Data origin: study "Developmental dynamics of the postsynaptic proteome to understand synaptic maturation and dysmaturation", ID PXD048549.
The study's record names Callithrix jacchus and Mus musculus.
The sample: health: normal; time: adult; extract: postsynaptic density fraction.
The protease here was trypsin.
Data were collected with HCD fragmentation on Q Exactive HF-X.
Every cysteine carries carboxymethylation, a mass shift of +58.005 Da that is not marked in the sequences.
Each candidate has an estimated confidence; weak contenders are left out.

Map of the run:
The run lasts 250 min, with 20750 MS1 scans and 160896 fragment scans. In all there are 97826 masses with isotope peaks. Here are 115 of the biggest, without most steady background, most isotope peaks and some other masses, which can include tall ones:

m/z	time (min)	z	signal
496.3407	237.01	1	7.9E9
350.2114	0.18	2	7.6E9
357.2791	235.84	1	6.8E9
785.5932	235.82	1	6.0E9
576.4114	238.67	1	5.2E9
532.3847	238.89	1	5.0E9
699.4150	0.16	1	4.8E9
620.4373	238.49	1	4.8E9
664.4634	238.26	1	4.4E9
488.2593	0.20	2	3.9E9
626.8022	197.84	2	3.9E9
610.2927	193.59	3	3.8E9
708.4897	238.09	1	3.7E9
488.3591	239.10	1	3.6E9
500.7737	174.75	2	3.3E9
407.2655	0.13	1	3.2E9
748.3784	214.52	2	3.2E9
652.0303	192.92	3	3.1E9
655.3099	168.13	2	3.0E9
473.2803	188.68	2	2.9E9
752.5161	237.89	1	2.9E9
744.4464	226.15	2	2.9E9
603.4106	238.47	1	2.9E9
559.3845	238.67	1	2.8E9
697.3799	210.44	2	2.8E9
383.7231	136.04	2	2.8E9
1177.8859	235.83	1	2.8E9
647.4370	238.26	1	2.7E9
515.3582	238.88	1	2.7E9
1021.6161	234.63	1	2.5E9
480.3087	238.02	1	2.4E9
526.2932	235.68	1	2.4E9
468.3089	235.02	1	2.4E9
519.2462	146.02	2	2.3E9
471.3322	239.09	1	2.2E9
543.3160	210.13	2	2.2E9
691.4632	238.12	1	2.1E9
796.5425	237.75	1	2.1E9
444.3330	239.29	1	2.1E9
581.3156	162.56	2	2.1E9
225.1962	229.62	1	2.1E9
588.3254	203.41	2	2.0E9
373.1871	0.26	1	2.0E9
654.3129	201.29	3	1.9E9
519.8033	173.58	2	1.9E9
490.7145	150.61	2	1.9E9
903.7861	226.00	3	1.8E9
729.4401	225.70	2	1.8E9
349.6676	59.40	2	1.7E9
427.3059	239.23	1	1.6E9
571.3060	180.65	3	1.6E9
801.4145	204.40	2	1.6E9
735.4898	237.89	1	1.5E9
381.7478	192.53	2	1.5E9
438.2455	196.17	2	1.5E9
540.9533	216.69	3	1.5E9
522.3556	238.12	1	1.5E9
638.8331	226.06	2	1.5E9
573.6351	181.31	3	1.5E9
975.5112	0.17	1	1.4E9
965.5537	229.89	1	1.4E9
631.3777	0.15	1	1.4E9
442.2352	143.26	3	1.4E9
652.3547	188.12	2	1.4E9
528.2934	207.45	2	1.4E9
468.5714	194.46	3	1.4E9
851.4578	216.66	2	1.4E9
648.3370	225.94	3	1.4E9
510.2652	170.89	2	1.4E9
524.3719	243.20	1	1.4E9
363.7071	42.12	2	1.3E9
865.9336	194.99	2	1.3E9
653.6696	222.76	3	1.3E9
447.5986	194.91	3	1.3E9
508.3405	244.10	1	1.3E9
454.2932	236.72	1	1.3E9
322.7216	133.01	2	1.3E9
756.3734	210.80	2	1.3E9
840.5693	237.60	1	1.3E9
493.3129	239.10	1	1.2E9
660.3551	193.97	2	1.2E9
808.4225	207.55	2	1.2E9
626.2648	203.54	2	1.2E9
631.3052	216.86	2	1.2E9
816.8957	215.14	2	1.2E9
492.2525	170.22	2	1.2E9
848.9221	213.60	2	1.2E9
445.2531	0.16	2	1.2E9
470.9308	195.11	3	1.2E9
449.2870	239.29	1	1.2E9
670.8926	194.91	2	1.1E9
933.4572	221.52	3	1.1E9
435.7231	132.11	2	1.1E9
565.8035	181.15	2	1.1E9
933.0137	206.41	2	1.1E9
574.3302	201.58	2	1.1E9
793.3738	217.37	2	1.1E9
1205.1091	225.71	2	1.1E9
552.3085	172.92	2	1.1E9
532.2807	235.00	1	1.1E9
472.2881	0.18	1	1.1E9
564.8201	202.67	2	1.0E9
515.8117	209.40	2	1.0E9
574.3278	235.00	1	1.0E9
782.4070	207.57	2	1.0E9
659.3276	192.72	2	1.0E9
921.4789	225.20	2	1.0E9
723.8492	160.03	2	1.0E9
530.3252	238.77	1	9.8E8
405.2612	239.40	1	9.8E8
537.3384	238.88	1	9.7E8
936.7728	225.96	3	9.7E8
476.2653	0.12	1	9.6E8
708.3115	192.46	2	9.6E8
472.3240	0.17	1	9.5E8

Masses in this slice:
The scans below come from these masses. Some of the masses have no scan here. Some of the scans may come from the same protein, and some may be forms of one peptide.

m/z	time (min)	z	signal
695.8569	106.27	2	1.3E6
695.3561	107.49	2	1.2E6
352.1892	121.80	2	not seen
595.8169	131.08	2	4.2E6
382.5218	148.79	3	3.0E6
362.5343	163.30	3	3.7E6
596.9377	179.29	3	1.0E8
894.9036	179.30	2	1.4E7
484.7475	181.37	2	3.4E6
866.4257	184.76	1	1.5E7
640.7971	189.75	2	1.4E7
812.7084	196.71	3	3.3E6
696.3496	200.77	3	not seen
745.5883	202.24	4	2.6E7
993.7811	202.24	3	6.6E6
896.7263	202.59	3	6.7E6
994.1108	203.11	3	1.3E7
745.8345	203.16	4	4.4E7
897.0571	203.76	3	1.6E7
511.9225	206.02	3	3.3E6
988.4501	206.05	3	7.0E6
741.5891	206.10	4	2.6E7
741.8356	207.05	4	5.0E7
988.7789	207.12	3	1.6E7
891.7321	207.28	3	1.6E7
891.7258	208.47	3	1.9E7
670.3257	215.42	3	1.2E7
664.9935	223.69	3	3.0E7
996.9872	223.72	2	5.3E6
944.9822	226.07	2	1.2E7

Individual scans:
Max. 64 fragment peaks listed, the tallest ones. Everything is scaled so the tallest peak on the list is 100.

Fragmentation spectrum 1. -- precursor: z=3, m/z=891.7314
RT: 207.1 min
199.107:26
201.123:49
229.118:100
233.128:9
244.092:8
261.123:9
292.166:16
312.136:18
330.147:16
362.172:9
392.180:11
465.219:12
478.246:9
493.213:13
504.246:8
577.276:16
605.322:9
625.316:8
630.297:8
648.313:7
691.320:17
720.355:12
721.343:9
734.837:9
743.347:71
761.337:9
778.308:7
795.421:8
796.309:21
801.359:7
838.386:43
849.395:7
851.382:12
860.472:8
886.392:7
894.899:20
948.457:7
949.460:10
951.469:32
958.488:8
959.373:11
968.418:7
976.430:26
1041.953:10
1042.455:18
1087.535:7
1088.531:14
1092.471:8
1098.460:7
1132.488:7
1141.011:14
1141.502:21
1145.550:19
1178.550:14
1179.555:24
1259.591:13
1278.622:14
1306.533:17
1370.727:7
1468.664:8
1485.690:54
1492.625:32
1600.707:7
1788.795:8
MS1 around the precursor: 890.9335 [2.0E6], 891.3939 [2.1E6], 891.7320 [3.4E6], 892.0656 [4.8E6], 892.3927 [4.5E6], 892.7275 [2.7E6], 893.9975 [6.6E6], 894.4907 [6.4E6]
Matched peaks: 577.276 = y4, 691.320 = y5, 838.386 = y6, 951.469 = y7, 1088.531 = y8, 1145.550 = y9, 1259.591 = y10, 630.297 = y10(2+), 1485.690 = y12, 743.347 = y12(2+), 1600.707 = y13, 851.382 = y14(2+), 1788.795 = y15, 894.899 = y15(2+), 976.430 = y16(2+), 1041.953 = y17(2+), 1092.471 = y18(2+), 1141.011 = y19(2+), 229.118 = b2, 392.180 = b3, 1468.664 = y12-NH3, 734.837 = y12-NH3(2+), 886.392 = y15-NH3(2+), 1132.488 = y19-NH3(2+), 201.123 = a2, 199.107 = internal-PT, 233.128 = internal-YP-CO, 244.092 = internal-EN, 261.123 = internal-YP, 312.136 = internal-PTM-H2O, 330.147 = internal-PTM, 362.172 = internal-YPT, 493.213 = internal-YPTM, 648.313 = internal-PENGHL, 1042.455 = y17(2+) iso1
Sequence: VEYPTMYSTDPENGHLFNCIQR isolated at M+1
P(correct): 99%
From: Glutathione S-transferase 3, mitochondrial (MGST3, U3F5B8)

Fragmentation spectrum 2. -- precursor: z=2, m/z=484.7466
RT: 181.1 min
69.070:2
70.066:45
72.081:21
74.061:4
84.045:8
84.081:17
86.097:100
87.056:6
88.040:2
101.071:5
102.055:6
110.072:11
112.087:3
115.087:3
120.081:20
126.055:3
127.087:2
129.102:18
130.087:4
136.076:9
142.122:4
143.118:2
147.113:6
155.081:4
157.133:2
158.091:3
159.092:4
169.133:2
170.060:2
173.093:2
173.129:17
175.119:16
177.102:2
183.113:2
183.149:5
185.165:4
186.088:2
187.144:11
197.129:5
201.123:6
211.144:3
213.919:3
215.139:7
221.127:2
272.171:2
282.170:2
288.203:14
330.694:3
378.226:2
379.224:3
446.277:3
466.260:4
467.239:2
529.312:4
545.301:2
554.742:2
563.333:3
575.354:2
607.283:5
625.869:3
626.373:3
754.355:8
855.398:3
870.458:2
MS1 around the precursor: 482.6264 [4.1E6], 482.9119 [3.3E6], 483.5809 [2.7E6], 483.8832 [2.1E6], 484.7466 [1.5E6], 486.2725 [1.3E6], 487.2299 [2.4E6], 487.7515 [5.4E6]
Matched peaks: 175.119 = y1, 288.203 = y2, 607.283 = y5, 754.355 = y6, 855.398 = y7, 215.139 = b2, 158.091 = y1-NH3, 197.129 = b2-H2O, 187.144 = a2, 74.061 = imm(T), 86.097 = imm(L/I), 112.087 = imm(R-NH3), 120.081 = imm(F)
Sequence: ITFCTGIR
P(correct): 99%
From: 26S proteasome non-ATPase regulatory subunit 4 (Psmd4, O35226, Mus musculus)

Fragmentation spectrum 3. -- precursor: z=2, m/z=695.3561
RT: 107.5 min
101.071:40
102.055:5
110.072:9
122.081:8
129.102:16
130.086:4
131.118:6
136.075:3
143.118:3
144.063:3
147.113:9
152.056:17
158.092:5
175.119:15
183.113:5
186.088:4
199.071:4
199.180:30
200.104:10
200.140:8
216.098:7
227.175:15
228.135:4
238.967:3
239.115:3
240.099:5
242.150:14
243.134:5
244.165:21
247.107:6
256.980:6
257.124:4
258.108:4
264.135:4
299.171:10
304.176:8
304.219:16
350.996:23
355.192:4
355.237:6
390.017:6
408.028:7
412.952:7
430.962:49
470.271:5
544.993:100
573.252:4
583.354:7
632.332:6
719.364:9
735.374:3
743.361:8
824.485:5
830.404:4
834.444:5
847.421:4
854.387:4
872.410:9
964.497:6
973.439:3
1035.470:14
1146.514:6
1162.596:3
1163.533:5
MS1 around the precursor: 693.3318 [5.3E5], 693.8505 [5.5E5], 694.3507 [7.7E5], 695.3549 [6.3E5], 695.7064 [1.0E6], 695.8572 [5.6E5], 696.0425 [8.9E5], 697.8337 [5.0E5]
Matched peaks: 147.113 = y1, 244.165 = y2, 743.361 = y6, 872.410 = y7, 1035.470 = y8, 1163.533 = y9, 227.175 = b2, 355.237 = b3, 129.102 = y1-H2O, 130.086 = y1-NH3, 355.192 = y3-NH3, 1146.514 = y9-NH3, 199.180 = a2, 101.071 = imm(Q), 102.055 = imm(E), 136.075 = imm(Y)
Sequence: ILQYENEQQPK
P(correct): 99%
From: Sorbin and SH3 domain containing 2 (SORBS2, A0A2R8MSR5)

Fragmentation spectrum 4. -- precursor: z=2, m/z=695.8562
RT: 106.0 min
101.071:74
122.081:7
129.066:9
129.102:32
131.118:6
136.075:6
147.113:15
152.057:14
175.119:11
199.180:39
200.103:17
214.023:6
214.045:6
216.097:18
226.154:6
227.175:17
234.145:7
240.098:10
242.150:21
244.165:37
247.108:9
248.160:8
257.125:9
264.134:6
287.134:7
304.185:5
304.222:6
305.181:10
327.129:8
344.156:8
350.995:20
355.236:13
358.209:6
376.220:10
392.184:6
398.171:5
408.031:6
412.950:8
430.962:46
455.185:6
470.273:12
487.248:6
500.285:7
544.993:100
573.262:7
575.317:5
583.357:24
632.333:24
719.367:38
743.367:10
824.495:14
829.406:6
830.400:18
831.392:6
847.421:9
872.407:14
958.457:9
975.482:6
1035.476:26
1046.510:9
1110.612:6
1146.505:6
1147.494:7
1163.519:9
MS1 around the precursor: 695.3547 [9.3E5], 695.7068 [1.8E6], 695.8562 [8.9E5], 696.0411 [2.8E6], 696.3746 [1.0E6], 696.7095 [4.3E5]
Matched peaks: 147.113 = y1, 244.165 = y2, 500.285 = y4, 743.367 = y6, 872.407 = y7, 1035.476 = y8, 1163.519 = y9, 227.175 = b2, 355.236 = b3, 129.102 = y1-H2O, 226.154 = y2-H2O, 1146.505 = y9-NH3, 573.262 = y9-H2O(2+), 199.180 = a2, 101.071 = imm(Q), 136.075 = imm(Y)
Sequence: ILQYENEQQPK isolated at M+1
P(correct): 99%
From: Sorbin and SH3 domain containing 2 (SORBS2, A0A2R8MSR5)

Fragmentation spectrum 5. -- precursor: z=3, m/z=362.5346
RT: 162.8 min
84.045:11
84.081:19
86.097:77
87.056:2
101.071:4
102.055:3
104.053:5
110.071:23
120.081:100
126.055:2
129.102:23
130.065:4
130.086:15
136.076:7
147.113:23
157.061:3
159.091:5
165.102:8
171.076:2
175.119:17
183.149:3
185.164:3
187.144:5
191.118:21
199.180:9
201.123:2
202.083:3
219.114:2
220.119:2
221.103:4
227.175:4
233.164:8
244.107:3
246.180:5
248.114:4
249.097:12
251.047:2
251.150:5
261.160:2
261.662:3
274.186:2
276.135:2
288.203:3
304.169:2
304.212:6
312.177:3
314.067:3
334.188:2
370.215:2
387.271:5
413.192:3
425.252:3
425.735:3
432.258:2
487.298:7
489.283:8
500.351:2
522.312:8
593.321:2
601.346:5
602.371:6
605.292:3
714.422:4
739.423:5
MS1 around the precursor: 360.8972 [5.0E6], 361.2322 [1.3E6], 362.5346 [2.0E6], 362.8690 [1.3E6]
Matched peaks: 147.113 = y1, 246.180 = y2, 432.258 = y3, 489.283 = y4, 602.371 = y5, 739.423 = y6, 370.215 = y6(2+), 219.114 = b2, 129.102 = y1-H2O, 130.086 = y1-NH3, 425.735 = y7-NH3(2+), 191.118 = a2, 244.107 = internal-GW, 251.150 = internal-HL, 276.135 = internal-FQ, 413.192 = internal-FQH, 84.045 = imm(Q-NH3), 84.081 = imm(K-NH3), 86.097 = imm(L/I), 101.071 = imm(Q), 110.071 = imm(H), 120.081 = imm(F), 159.091 = imm(W)
Sequence: AFQHLGWVK
P(correct): 99%
From: Glutathione S-transferase 3, mitochondrial (MGST3, U3F5B8)

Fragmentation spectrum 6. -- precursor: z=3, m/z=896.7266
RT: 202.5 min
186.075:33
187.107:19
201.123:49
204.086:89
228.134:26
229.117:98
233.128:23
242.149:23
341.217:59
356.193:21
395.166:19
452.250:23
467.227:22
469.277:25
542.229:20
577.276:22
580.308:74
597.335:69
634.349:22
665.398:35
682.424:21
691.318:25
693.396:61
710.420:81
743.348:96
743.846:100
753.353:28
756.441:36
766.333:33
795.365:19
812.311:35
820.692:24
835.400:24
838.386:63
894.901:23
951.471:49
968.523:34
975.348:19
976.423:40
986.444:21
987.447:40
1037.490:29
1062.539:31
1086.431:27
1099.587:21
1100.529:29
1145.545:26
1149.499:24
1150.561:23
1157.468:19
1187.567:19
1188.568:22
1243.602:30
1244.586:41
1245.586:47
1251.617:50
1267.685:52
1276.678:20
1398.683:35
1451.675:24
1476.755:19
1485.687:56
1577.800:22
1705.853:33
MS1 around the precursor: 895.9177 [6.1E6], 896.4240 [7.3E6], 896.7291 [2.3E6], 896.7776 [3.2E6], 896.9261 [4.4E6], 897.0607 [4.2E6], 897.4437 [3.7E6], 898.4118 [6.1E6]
Matched peaks: 577.276 = y4, 691.318 = y5, 838.386 = y6, 951.471 = y7, 1145.545 = y9, 1485.687 = y12, 743.348 = y12(2+), 894.901 = y15(2+), 976.423 = y16(2+), 766.333 = y19(3+), 820.692 = y20(3+), 229.117 = b2, 201.123 = a2, 743.846 = y12(2+) iso1
Sequence: VEYPTM(+15.99)YSTDPENGHLFNCIQR
P(correct): 90%
From: Glutathione S-transferase 3, mitochondrial (MGST3, U3F5B8)

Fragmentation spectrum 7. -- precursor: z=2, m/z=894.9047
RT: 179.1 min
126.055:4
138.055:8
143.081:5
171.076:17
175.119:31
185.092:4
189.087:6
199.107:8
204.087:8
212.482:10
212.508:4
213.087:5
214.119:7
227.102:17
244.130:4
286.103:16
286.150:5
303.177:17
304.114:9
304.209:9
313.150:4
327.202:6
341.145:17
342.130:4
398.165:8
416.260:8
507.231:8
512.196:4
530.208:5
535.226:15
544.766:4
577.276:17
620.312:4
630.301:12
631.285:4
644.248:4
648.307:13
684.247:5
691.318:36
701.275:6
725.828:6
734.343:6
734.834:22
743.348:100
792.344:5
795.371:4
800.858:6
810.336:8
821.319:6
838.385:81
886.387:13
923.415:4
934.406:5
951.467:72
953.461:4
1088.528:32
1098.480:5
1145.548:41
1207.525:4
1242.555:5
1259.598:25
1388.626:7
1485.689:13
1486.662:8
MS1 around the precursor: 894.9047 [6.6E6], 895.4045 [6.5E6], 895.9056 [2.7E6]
Against scan 6, the neutral mass is about 899.36 Da lighter. Recurring here: scan 6's y4, y5, y6, y7, y9, y12 and y12(2+).
Matched peaks: 175.119 = y1, 303.177 = y2, 416.260 = y3, 577.276 = y4, 691.318 = y5, 838.385 = y6, 951.467 = y7, 1088.528 = y8, 544.766 = y8(2+), 1145.548 = y9, 1259.598 = y10, 630.301 = y10(2+), 1388.626 = y11, 1485.689 = y12, 743.348 = y12(2+), 800.858 = y13(2+), 189.087 = b2, 304.114 = b3, 530.208 = b5, 644.248 = b6, 701.275 = b7, 1098.480 = b10, 286.150 = y2-NH3, 1242.555 = y10-NH3, 734.343 = y12-H2O(2+), 734.834 = y12-NH3(2+), 792.344 = y13-NH3(2+), 171.076 = b2-H2O, 286.103 = b3-H2O, 512.196 = b5-H2O, 684.247 = b7-NH3, 886.387 = p-NH3(2+), 185.092 = internal-DP-CO, 199.107 = internal-PE-CO, 213.087 = internal-DP, 227.102 = internal-PE, 341.145 = internal-PEN, 342.130 = internal-DPE, 398.165 = internal-PENG, 535.226 = internal-PENGH, 648.307 = internal-PENGHL
Sequence: STDPENGHLFNCIQR
P(correct): 99%
From: Glutathione S-transferase 3, mitochondrial (MGST3, U3F5B8)

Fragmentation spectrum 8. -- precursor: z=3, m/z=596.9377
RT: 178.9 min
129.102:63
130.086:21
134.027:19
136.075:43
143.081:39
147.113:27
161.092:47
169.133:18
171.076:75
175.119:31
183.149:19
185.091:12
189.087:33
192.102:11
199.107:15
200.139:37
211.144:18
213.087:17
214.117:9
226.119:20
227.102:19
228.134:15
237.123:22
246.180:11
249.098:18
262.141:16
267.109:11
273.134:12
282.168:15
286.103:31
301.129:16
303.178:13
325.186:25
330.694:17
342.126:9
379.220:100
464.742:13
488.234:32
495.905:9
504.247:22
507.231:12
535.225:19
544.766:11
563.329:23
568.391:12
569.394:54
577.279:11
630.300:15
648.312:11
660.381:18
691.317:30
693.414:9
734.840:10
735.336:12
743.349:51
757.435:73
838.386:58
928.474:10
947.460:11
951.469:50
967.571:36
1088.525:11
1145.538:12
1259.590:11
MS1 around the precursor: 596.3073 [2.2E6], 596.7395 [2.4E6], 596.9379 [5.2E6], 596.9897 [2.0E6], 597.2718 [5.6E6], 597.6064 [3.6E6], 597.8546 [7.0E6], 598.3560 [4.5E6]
The same neutral mass as scan 7, in a different charge state and at about the same time. Shared peaks include that scan's y5, y6, y7, y8, y8(2+), y10, y10(2+) and y12(2+).
Matched peaks: 175.119 = y1, 303.178 = y2, 577.279 = y4, 691.317 = y5, 838.386 = y6, 951.469 = y7, 1088.525 = y8, 544.766 = y8(2+), 1259.590 = y10, 630.300 = y10(2+), 743.349 = y12(2+), 189.087 = b2, 734.840 = y12-NH3(2+), 171.076 = b2-H2O, 286.103 = b3-H2O, 161.092 = a2, 342.126 = internal-DPE, 535.225 = internal-PENGH, 648.312 = internal-PENGHL, 735.336 = y12-NH3(2+) iso1
Sequence: STDPENGHLFNCIQR
P(correct): 99%
From: Glutathione S-transferase 3, mitochondrial (MGST3, U3F5B8)

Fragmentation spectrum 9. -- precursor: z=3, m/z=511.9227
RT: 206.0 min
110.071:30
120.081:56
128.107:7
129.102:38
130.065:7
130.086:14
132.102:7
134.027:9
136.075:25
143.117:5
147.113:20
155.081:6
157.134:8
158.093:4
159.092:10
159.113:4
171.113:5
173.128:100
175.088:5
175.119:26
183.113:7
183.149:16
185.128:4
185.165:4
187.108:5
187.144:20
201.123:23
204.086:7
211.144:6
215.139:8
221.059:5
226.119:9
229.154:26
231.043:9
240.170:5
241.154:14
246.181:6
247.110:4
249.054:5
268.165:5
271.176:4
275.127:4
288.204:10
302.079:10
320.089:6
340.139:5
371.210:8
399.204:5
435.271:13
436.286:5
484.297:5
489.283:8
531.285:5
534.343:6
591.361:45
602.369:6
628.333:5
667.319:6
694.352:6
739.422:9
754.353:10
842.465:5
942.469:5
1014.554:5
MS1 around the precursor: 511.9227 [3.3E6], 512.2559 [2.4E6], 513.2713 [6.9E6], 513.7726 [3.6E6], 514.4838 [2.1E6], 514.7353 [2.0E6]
Against scan 5, the neutral mass is about 448.16 Da heavier. Shared peaks include that scan's y1, y2, y4, y5 and y6.
Matched peaks: 147.113 = y1, 246.181 = y2, 489.283 = y4, 602.369 = y5, 739.422 = y6, 1014.554 = y8, 667.319 = y11(2+), 201.123 = b2, 129.102 = y1-H2O, 130.086 = y1-NH3, 229.154 = y2-NH3, 183.113 = b2-H2O, 173.128 = a2, 143.117 = internal-LG-CO, 171.113 = internal-LG, 221.059 = internal-CS-CO, 231.043 = internal-CS-H2O, 249.054 = internal-CS, 302.079 = internal-CSA-H2O, 320.089 = internal-CSA, 110.071 = imm(H), 120.081 = imm(F), 159.092 = imm(W)
Sequence: TVCSAFQHLGWVK
P(correct): 99%
From: Glutathione S-transferase 3, mitochondrial (MGST3, U3F5B8)

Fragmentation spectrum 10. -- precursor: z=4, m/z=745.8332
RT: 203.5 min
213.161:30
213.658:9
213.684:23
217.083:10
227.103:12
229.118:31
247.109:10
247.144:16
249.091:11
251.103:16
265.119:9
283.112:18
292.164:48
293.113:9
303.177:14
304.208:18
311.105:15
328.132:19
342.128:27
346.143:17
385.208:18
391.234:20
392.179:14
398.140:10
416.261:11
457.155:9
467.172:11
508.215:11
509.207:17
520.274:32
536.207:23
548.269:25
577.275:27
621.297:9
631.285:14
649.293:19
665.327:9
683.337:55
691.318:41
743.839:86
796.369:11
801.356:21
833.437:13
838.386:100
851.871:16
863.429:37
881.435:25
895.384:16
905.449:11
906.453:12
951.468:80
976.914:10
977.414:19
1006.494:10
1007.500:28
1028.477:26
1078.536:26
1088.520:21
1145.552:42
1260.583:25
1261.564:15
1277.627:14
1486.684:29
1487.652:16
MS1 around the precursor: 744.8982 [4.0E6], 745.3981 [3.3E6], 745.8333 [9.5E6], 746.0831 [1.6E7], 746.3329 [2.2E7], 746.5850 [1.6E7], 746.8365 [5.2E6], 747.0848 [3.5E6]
Against scan 6, this peptide measures about 292.15 Da heavier. Recurring here: that scan's y4, y5, y6, y7 and y9.
Matched peaks: 303.177 = y2, 416.261 = y3, 577.275 = y4, 691.318 = y5, 838.386 = y6, 951.468 = y7, 1088.520 = y8, 1145.552 = y9, 1260.583 = y10, 1486.684 = y12, 743.839 = y12(2+), 801.356 = y13(2+), 851.871 = y14(2+), 895.384 = y15(2+), 976.914 = y16(2+), 292.164 = b2, 391.234 = b3, 520.274 = b4, 683.337 = b5, 881.435 = b7, 1028.477 = b8, 665.327 = b5-H2O, 863.429 = b7-H2O, 631.285 = b10-NH3(2+), 217.083 = internal-TD, 227.103 = internal-PE, 229.118 = internal-VE, 249.091 = internal-TM(+15.99), 251.103 = internal-YS, 265.119 = internal-EY-CO, 283.112 = internal-M(+15.99)Y-CO, 293.113 = internal-EY, 311.105 = internal-M(+15.99)Y, 328.132 = internal-PTM(+15.99)-H2O, 342.128 = internal-DPE, 346.143 = internal-PTM(+15.99), 392.179 = internal-VEY, 398.140 = internal-M(+15.99)YS, 457.155 = internal-DPEN(+0.98), 509.207 = internal-YPTM(+15.99), 536.207 = internal-PEN(+0.98)GH, 649.293 = internal-PEN(+0.98)GHL, 977.414 = y16(2+) iso1
Sequence: YKVEYPTM(+15.99)YSTDPEN(+0.98)GHLFNCIQR
P(correct): 98%
From: Glutathione S-transferase 3, mitochondrial (MGST3, U3F5B8)

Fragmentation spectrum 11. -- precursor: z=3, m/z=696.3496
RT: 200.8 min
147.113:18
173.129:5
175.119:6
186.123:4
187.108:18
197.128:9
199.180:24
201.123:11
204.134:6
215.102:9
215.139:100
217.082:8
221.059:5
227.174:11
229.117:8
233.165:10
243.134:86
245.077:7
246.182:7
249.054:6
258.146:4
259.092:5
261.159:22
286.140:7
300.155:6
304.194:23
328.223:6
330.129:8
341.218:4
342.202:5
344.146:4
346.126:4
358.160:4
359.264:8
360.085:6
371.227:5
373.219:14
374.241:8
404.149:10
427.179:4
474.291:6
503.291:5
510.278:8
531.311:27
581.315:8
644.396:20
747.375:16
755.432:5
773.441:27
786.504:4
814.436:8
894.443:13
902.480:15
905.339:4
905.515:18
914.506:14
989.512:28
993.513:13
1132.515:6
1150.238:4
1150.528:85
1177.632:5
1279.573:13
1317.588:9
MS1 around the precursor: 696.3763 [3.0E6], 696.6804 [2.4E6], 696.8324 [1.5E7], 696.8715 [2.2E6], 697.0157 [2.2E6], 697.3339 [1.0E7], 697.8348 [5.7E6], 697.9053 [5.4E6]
Matched peaks: 175.119 = y1, 373.219 = y3, 510.278 = y4, 581.315 = y5, 227.174 = b2, 342.202 = b3, 199.180 = a2
Sequence: ILDEVTVEEDSYLAHPTR
P(correct): 90%
From: Pleckstrin homology domain-containing family O member 1 (Plekho1, Q9JIY0, Mus musculus)
Probably co-isolated: LEGVVFPYQPSR (2+, m/z 696.37): 243.134 = b2, 300.155 = b3, 747.375 = y6, 894.443 = y7, 993.513 = y8

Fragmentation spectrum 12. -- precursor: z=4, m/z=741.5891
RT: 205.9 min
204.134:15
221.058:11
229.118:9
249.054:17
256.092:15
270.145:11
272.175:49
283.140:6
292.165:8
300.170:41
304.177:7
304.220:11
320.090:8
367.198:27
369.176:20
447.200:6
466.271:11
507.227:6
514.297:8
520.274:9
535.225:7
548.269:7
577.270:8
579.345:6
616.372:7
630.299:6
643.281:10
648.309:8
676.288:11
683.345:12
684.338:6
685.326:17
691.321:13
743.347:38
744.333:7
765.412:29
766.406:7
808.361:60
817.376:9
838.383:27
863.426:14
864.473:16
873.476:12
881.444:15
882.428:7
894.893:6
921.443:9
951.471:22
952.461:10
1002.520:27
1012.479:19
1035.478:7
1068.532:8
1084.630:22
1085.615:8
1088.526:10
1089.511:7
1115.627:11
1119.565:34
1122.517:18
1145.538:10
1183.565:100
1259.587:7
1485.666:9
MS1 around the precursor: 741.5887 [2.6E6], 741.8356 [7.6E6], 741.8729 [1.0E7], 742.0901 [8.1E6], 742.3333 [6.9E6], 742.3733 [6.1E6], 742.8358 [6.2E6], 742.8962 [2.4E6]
Relative to scan 7, this peptide measures about 1174.53 Da heavier. The peaks in common include that scan's y6, y7, y8, y9, y10, y10(2+), y12 and y12(2+).
Matched peaks: 577.270 = y4, 691.321 = y5, 838.383 = y6, 951.471 = y7, 1088.526 = y8, 1145.538 = y9, 1259.587 = y10, 630.299 = y10(2+), 1485.666 = y12, 743.347 = y12(2+), 894.893 = y15(2+), 292.165 = b2, 520.274 = b4, 683.345 = b5, 881.444 = b7, 1012.479 = b8, 863.426 = b7-H2O, 535.225 = internal-PENGH, 648.309 = internal-PENGHL
Sequence: YKVEYPTMYSTDPENGHLFNCIQR
P(correct): 99%
From: Glutathione S-transferase 3, mitochondrial (MGST3, U3F5B8)

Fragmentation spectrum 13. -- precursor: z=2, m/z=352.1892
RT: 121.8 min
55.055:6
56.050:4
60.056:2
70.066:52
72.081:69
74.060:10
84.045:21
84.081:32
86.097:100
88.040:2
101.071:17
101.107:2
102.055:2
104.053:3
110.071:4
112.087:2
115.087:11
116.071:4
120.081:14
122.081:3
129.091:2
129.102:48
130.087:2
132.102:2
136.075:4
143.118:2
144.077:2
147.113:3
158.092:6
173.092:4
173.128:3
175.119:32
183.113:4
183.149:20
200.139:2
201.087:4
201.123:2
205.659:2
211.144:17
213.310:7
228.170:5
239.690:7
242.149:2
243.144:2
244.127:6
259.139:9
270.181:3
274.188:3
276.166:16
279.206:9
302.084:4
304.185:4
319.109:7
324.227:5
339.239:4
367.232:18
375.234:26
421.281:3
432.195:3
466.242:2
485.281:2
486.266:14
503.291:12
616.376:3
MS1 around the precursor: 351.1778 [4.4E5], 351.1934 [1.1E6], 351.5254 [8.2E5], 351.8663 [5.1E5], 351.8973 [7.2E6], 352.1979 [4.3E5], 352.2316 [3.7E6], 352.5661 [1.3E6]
Matched peaks: none
Sequence: unassigned

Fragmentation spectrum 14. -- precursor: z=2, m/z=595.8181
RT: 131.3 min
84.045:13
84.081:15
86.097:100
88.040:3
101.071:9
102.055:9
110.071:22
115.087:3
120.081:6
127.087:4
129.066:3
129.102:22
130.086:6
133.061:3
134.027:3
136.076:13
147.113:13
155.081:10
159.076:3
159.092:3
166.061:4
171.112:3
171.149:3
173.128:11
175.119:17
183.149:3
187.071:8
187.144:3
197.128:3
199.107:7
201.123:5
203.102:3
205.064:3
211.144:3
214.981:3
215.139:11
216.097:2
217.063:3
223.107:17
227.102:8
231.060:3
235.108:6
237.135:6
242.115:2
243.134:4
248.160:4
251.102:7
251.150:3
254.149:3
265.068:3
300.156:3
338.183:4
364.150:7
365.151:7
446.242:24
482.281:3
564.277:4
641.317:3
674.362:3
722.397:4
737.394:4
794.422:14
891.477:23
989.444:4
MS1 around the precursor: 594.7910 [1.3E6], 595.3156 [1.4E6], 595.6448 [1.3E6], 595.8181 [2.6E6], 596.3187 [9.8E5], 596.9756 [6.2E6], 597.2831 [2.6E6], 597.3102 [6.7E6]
Matched peaks: 147.113 = y1, 248.160 = y2, 794.422 = y8, 891.477 = y9, 446.242 = y9(2+), 187.071 = b2, 300.156 = b3, 129.102 = y1-H2O, 130.086 = y1-NH3, 159.076 = a2, 242.115 = internal-PGS, 84.081 = imm(K-NH3), 86.097 = imm(L/I), 88.040 = imm(D)
Sequence: ADLPGSSTTLTK
P(correct): 99%
From: Sorbin and SH3 domain containing 2 (SORBS2, A0A2R8MSR5)

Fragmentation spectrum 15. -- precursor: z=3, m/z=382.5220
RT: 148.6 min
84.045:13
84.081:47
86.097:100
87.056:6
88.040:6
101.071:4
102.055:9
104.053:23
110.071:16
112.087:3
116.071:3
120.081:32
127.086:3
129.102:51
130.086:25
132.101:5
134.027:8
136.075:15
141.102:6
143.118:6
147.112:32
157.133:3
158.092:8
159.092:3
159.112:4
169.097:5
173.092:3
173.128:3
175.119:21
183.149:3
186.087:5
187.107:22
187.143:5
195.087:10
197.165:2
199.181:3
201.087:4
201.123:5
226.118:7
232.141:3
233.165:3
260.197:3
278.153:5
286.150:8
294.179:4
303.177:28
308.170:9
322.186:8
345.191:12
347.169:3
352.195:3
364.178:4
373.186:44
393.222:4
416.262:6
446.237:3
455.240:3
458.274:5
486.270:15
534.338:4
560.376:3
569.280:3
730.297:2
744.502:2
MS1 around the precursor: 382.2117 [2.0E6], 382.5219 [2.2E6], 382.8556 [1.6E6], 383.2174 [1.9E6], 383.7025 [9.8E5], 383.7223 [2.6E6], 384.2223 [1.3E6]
Relative to scan 7, the neutral mass is about 643.25 Da lighter. Shared peaks include scan 7's y1, y2 and y3. Shifted by that mass: scan 7's b10 to 455.240 (b4 here).
Matched peaks: 175.119 = y1, 303.177 = y2, 416.262 = y3, 195.087 = b2, 308.170 = b3, 455.240 = b4, 569.280 = b5, 730.297 = b6, 158.092 = y1-NH3, 286.150 = y2-NH3, 84.045 = imm(Q-NH3), 86.097 = imm(L/I), 87.056 = imm(N), 101.071 = imm(Q), 110.071 = imm(H), 112.087 = imm(R-NH3), 120.081 = imm(F)
Sequence: GHLFNCIQR
P(correct): 99%
From: Glutathione S-transferase 3, mitochondrial (MGST3, U3F5B8)

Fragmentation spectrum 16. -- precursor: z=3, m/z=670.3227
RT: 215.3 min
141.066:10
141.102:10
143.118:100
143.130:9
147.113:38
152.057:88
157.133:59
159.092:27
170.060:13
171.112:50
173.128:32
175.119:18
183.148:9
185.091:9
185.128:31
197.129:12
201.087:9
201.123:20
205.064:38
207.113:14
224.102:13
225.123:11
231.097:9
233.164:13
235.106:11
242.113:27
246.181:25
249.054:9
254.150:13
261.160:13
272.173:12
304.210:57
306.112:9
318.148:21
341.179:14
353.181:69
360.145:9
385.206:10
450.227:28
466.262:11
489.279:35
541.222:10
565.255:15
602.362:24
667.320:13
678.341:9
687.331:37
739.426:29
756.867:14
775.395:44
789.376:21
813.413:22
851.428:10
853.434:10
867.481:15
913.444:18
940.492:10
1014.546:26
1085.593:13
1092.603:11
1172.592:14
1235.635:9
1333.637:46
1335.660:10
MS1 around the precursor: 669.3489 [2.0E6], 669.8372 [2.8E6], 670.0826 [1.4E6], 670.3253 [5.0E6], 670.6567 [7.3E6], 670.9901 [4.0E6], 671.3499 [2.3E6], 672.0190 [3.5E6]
Relative to scan 9, the neutral mass is about 475.20 Da heavier. Shared peaks include scan 9's y1, y2, y4, y5, y6, y8 and y11(2+).
Matched peaks: 147.113 = y1, 246.181 = y2, 489.279 = y4, 602.362 = y5, 739.426 = y6, 867.481 = y7, 1014.546 = y8, 1085.593 = y9, 1333.637 = y11, 667.320 = y11(2+), 171.112 = b2, 318.148 = b3, 254.150 = b3-CH4SO, 143.118 = a2, 306.112 = internal-M(+15.99)GT, 159.092 = imm(W)
Sequence: GLM(+15.99)GTTVCSAFQHLGWVK
P(correct): 99%
From: Glutathione S-transferase 3, mitochondrial (MGST3, U3F5B8)

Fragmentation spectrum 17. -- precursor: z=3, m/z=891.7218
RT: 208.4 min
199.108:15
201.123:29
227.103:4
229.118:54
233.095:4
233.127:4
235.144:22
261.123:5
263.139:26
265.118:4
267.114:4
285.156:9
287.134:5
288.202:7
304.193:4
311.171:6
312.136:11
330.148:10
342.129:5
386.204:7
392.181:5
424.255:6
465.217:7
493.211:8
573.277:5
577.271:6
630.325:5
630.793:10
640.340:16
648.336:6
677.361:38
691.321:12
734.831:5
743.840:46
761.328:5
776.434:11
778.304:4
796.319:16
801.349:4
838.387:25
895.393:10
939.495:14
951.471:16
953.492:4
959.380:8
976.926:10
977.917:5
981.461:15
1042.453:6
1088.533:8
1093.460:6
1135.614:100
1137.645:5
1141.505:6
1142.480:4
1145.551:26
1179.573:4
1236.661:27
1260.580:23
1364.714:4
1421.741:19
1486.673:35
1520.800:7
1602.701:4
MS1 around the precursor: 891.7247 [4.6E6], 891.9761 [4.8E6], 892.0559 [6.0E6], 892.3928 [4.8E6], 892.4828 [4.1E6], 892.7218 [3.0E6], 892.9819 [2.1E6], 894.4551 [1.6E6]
Against scan 6, the neutral mass is about 15.01 Da lighter. Recurring here: scan 6's b2, y4, y5, y6, y7 and y9. Shifted by that mass, divided by the ion's charge: that scan's y19(3+) to 761.328.
Matched peaks: 577.271 = y4, 691.321 = y5, 838.387 = y6, 951.471 = y7, 1088.533 = y8, 1145.551 = y9, 573.277 = y9(2+), 1260.580 = y10, 630.793 = y10(2+), 1486.673 = y12, 743.840 = y12(2+), 801.349 = y13(2+), 895.393 = y15(2+), 976.926 = y16(2+), 1042.453 = y17(2+), 1141.505 = y19(2+), 761.328 = y19(3+), 229.118 = b2, 392.181 = b3, 734.831 = y12-H2O(2+), 201.123 = a2, 199.108 = internal-PT, 227.103 = internal-PE, 233.095 = internal-TM, 233.127 = internal-YP-CO, 261.123 = internal-YP, 312.136 = internal-PTM-H2O, 330.148 = internal-PTM, 342.129 = internal-DPE, 493.211 = internal-YPTM
Sequence: VEYPTMYSTDPEN(+0.98)GHLFNCIQR
P(correct): 99%
From: Glutathione S-transferase 3, mitochondrial (MGST3, U3F5B8)

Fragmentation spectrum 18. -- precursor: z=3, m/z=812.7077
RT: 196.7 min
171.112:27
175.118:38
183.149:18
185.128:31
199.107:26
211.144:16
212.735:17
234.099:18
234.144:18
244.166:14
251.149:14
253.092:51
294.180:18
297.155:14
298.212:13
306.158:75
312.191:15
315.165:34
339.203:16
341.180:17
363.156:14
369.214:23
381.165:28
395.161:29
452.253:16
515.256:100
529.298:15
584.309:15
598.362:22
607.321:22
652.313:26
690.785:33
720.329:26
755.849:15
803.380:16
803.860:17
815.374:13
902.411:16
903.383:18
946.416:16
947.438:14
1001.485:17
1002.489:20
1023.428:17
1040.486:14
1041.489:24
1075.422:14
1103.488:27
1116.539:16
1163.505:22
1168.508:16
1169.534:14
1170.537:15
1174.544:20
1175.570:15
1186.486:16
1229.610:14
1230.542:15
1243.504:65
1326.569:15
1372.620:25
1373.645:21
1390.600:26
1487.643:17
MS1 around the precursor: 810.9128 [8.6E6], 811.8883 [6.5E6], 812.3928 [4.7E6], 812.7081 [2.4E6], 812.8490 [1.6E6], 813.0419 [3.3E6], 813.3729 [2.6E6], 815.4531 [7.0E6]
Matched peaks: 175.118 = y1, 515.256 = y4, 652.313 = y5, 815.374 = y6, 902.411 = y7, 1103.488 = y9, 1390.600 = y12, 199.107 = b2, 312.191 = b3, 947.438 = b9, 294.180 = b3-H2O, 452.253 = b5-H2O, 171.112 = a2, 369.214 = internal-PLSA
Sequence: TPLSASFQDVDTASNSYHPQDR
P(correct): 99%
From: Sorbin and SH3 domain containing 2 (SORBS2, A0A2R8MSR5)

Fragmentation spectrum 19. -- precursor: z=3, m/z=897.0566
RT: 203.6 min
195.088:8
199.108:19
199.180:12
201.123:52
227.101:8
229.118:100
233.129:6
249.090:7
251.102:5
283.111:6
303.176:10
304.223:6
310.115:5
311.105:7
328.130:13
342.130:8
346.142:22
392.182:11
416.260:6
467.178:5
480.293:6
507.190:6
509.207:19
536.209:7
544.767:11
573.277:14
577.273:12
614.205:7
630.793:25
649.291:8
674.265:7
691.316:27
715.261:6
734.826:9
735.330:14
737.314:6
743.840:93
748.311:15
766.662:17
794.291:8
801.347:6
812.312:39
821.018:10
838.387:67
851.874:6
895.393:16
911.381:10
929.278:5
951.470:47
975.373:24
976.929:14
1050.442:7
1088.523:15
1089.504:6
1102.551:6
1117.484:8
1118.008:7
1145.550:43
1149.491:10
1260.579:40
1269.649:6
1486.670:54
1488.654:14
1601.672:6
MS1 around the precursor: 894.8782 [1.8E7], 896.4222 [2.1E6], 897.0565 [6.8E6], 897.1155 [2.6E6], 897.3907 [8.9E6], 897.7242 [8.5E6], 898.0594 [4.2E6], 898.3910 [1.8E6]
Relative to scan 6, the neutral mass is about 0.99 Da heavier. The peaks in common include that scan's b2, y4, y5, y6, y7 and y9. Moved by the same mass, divided by the ion's charge: that scan's y12 to 1486.670, y12(2+) to 743.840, y15(2+) to 895.393, y16(2+) to 976.929, y19(3+) to 766.662.
Matched peaks: 303.176 = y2, 416.260 = y3, 577.273 = y4, 691.316 = y5, 838.387 = y6, 951.470 = y7, 1088.523 = y8, 544.767 = y8(2+), 1145.550 = y9, 573.277 = y9(2+), 1260.579 = y10, 630.793 = y10(2+), 1486.670 = y12, 743.840 = y12(2+), 801.347 = y13(2+), 851.874 = y14(2+), 895.393 = y15(2+), 976.929 = y16(2+), 1050.442 = y17(2+), 1149.491 = y19(2+), 766.662 = y19(3+), 821.018 = y20(3+), 229.118 = b2, 392.182 = b3, 737.314 = b6, 734.826 = y12-H2O(2+), 735.330 = y12-NH3(2+), 1117.484 = y19-CH4SO(2+), 201.123 = a2, 195.088 = internal-GH, 199.108 = internal-PT, 227.101 = internal-PE, 249.090 = internal-TM(+15.99), 251.102 = internal-YS, 283.111 = internal-M(+15.99)Y-CO, 310.115 = internal-N(+0.98)GH, 311.105 = internal-M(+15.99)Y, 328.130 = internal-PTM(+15.99)-H2O, 342.130 = internal-DPE, 346.142 = internal-PTM(+15.99), 467.178 = internal-YSTD, 509.207 = internal-YPTM(+15.99), 536.209 = internal-PEN(+0.98)GH, 649.291 = internal-PEN(+0.98)GHL
Sequence: VEYPTM(+15.99)YSTDPEN(+0.98)GHLFNCIQR
P(correct): 99%
From: Glutathione S-transferase 3, mitochondrial (MGST3, U3F5B8)

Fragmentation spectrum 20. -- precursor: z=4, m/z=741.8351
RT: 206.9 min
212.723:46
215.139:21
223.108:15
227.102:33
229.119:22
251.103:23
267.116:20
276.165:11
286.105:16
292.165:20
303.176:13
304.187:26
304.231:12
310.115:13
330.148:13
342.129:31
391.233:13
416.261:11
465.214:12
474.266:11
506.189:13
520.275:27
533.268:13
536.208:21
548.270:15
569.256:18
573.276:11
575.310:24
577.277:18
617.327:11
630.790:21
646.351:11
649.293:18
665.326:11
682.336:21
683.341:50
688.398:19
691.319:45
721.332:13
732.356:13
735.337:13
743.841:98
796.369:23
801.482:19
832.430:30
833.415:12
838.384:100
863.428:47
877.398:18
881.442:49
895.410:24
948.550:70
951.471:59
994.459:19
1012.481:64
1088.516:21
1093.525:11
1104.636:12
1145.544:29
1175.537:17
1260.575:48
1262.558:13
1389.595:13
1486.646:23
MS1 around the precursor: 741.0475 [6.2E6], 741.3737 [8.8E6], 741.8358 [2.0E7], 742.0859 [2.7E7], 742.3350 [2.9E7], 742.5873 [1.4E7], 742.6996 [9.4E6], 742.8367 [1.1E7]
Compared with scan 12, the neutral mass is about 0.98 Da heavier. The peaks in common include scan 12's b7, b8, y4, y5, y6, y7, y8 and y9. Shifted by that mass, divided by the ion's charge: that scan's y10 to 1260.575, y10(2+) to 630.790, y12 to 1486.646, y12(2+) to 743.841.
Matched peaks: 303.176 = y2, 416.261 = y3, 577.277 = y4, 691.319 = y5, 838.384 = y6, 951.471 = y7, 1088.516 = y8, 1145.544 = y9, 573.276 = y9(2+), 1260.575 = y10, 630.790 = y10(2+), 1389.595 = y11, 1486.646 = y12, 743.841 = y12(2+), 895.410 = y15(2+), 292.165 = b2, 391.233 = b3, 520.275 = b4, 683.341 = b5, 881.442 = b7, 1012.481 = b8, 1175.537 = b9, 1262.558 = b10, 735.337 = y12-NH3(2+), 665.326 = b5-H2O, 863.428 = b7-H2O, 994.459 = b8-H2O, 223.108 = internal-YS-CO, 227.102 = internal-PE, 229.119 = internal-VE, 251.103 = internal-YS, 310.115 = internal-N(+0.98)GH, 330.148 = internal-PTM, 342.129 = internal-DPE, 536.208 = internal-PEN(+0.98)GH, 649.293 = internal-PEN(+0.98)GHL
Sequence: YKVEYPTMYSTDPEN(+0.98)GHLFNCIQR
P(correct): 99%
From: Glutathione S-transferase 3, mitochondrial (MGST3, U3F5B8)

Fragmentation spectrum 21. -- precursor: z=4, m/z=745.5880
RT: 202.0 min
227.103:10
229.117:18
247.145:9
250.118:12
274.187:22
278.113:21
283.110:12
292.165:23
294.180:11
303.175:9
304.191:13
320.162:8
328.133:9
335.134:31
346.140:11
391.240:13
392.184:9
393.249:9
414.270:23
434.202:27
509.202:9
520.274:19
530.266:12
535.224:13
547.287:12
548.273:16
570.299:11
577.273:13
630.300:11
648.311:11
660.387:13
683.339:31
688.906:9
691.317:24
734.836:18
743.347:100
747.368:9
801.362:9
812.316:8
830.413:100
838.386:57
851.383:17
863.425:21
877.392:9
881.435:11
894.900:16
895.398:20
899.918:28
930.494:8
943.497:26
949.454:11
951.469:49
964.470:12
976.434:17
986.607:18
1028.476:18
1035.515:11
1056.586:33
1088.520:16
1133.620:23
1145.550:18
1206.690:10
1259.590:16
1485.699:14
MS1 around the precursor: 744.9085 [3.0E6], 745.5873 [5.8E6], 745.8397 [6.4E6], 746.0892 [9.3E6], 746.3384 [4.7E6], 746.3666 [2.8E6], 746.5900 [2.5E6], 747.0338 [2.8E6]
Against scan 10, the neutral mass is about 0.98 Da lighter. Shared peaks include that scan's b8, y2, y4, y5, y6, y7, y8 and y9. Shifted by that mass, divided by the ion's charge: scan 10's y10 to 1259.590, y12 to 1485.699, y12(2+) to 743.347, y14(2+) to 851.383, y15(2+) to 894.900.
Matched peaks: 303.175 = y2, 577.273 = y4, 691.317 = y5, 838.386 = y6, 951.469 = y7, 1088.520 = y8, 1145.550 = y9, 1259.590 = y10, 630.300 = y10(2+), 1485.699 = y12, 743.347 = y12(2+), 851.383 = y14(2+), 894.900 = y15(2+), 976.434 = y16(2+), 292.165 = b2, 520.274 = b4, 683.339 = b5, 881.435 = b7, 1028.476 = b8, 734.836 = y12-NH3(2+), 863.425 = b7-H2O, 964.470 = b8-CH4SO, 227.103 = internal-PE, 229.117 = internal-VE, 328.133 = internal-PTM(+15.99)-H2O, 346.140 = internal-PTM(+15.99), 509.202 = internal-YPTM(+15.99), 535.224 = internal-PENGH, 648.311 = internal-PENGHL, 895.398 = y15(2+) iso1
Sequence: YKVEYPTM(+15.99)YSTDPENGHLFNCIQR
P(correct): 99%
From: Glutathione S-transferase 3, mitochondrial (MGST3, U3F5B8)

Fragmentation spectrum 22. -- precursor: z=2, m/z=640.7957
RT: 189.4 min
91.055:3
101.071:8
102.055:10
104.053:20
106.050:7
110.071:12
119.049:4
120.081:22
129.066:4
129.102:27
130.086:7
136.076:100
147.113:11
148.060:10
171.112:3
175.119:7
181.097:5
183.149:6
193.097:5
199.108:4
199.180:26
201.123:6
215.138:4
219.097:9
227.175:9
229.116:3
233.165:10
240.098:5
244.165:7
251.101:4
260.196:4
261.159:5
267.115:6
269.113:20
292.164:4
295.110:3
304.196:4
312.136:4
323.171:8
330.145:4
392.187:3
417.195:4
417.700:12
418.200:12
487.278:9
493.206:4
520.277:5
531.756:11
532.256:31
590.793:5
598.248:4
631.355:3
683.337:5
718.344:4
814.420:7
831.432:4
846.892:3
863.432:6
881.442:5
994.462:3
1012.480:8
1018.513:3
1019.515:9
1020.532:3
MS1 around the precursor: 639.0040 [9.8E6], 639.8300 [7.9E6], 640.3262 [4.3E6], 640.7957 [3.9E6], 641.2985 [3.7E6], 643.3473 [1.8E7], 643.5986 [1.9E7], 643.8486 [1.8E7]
Against scan 12, the neutral mass is about 1682.75 Da lighter. Shared peaks include that scan's b2, b4, b5, b7 and b8.
Matched peaks: 106.050 = y1, 269.113 = y2, 598.248 = y5, 292.164 = b2, 520.277 = b4, 683.337 = b5, 881.442 = b7, 1012.480 = b8, 251.101 = y2-H2O, 863.432 = b7-H2O, 994.462 = b8-H2O, 312.136 = internal-PTM-H2O, 330.145 = internal-PTM, 102.055 = imm(E), 104.053 = imm(M), 136.076 = imm(Y)
Sequence: YKVEYPTMYS
P(correct): 99%
From: Glutathione S-transferase 3, mitochondrial (MGST3, U3F5B8)

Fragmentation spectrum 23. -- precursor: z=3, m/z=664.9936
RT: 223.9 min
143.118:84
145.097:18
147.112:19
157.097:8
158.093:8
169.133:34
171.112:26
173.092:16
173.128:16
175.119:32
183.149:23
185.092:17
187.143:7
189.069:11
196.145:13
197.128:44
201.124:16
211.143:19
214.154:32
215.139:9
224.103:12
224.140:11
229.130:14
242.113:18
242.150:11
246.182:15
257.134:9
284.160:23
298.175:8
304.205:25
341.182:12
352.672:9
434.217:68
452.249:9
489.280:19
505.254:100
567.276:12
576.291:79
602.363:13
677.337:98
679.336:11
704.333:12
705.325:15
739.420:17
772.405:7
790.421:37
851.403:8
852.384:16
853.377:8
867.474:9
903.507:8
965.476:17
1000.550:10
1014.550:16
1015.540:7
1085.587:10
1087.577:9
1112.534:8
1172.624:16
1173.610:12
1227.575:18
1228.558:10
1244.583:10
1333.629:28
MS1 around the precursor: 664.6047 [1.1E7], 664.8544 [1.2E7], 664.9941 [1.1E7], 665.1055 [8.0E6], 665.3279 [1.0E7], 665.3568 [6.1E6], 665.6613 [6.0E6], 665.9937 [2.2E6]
Compared with scan 16, this peptide measures about 15.99 Da lighter. Recurring here: scan 16's y2, y4, y5, y6, y7, y8, y9 and y11.
Matched peaks: 147.112 = y1, 246.182 = y2, 489.280 = y4, 602.363 = y5, 739.420 = y6, 867.474 = y7, 1014.550 = y8, 1085.587 = y9, 1172.624 = y10, 1333.629 = y11, 171.112 = b2, 143.118 = a2
Sequence: GLMGTTVCSAFQHLGWVK
P(correct): 99%
From: Glutathione S-transferase 3, mitochondrial (MGST3, U3F5B8)

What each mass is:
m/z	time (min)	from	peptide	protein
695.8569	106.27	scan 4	ILQYENEQQPK isolated at M+1	SORBS2
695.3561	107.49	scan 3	ILQYENEQQPK	SORBS2
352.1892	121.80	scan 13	unlabelled	-
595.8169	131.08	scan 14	ADLPGSSTTLTK	SORBS2
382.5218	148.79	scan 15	GHLFNCIQR	MGST3
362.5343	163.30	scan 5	AFQHLGWVK	MGST3
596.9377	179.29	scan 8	STDPENGHLFNCIQR	MGST3
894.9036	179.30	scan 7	STDPENGHLFNCIQR	MGST3
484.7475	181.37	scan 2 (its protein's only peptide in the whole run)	ITFCTGIR	Psmd4 (rests on one peptide)
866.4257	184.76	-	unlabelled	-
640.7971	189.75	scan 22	YKVEYPTMYS	MGST3
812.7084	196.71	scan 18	TPLSASFQDVDTASNSYHPQDR	SORBS2
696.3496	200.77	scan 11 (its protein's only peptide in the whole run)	ILDEVTVEEDSYLAHPTR	Plekho1 (rests on one peptide)
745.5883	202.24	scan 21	YKVEYPTM(+15.99)YSTDPENGHLFNCIQR	MGST3
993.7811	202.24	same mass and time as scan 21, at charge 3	YKVEYPTM(+15.99)YSTDPENGHLFNCIQR	MGST3
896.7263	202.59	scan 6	VEYPTM(+15.99)YSTDPENGHLFNCIQR	MGST3
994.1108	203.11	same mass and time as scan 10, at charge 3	YKVEYPTM(+15.99)YSTDPEN(+0.98)GHLFNCIQR	MGST3
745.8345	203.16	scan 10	YKVEYPTM(+15.99)YSTDPEN(+0.98)GHLFNCIQR	MGST3
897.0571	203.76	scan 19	VEYPTM(+15.99)YSTDPEN(+0.98)GHLFNCIQR	MGST3
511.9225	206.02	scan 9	TVCSAFQHLGWVK	MGST3
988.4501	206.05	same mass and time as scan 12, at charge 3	YKVEYPTMYSTDPENGHLFNCIQR	MGST3
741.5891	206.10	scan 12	YKVEYPTMYSTDPENGHLFNCIQR	MGST3
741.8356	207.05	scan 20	YKVEYPTMYSTDPEN(+0.98)GHLFNCIQR	MGST3
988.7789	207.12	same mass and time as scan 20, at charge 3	YKVEYPTMYSTDPEN(+0.98)GHLFNCIQR	MGST3
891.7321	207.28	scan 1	VEYPTMYSTDPENGHLFNCIQR isolated at M+1	MGST3
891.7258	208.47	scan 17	VEYPTMYSTDPEN(+0.98)GHLFNCIQR	MGST3
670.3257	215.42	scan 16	GLM(+15.99)GTTVCSAFQHLGWVK	MGST3
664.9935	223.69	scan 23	GLMGTTVCSAFQHLGWVK	MGST3
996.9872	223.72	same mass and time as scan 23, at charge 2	GLMGTTVCSAFQHLGWVK	MGST3
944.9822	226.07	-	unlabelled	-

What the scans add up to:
- Scans 1, 5, 6, 7, 8, 9, 10, 12, 15, 16, 17, 19, 20, 21, 22 and 23: 8 peptides of Glutathione S-transferase 3, mitochondrial (MGST3, U3F5B8). These scans cover residues 36-59 and 124-141 of its 152 residues.
- Scans 3, 4, 14 and 18: 3 peptides of Sorbin and SH3 domain containing 2 (SORBS2, A0A2R8MSR5). These scans cover residues 554-565, 749-759 and 1082-1103 of its 1379 residues.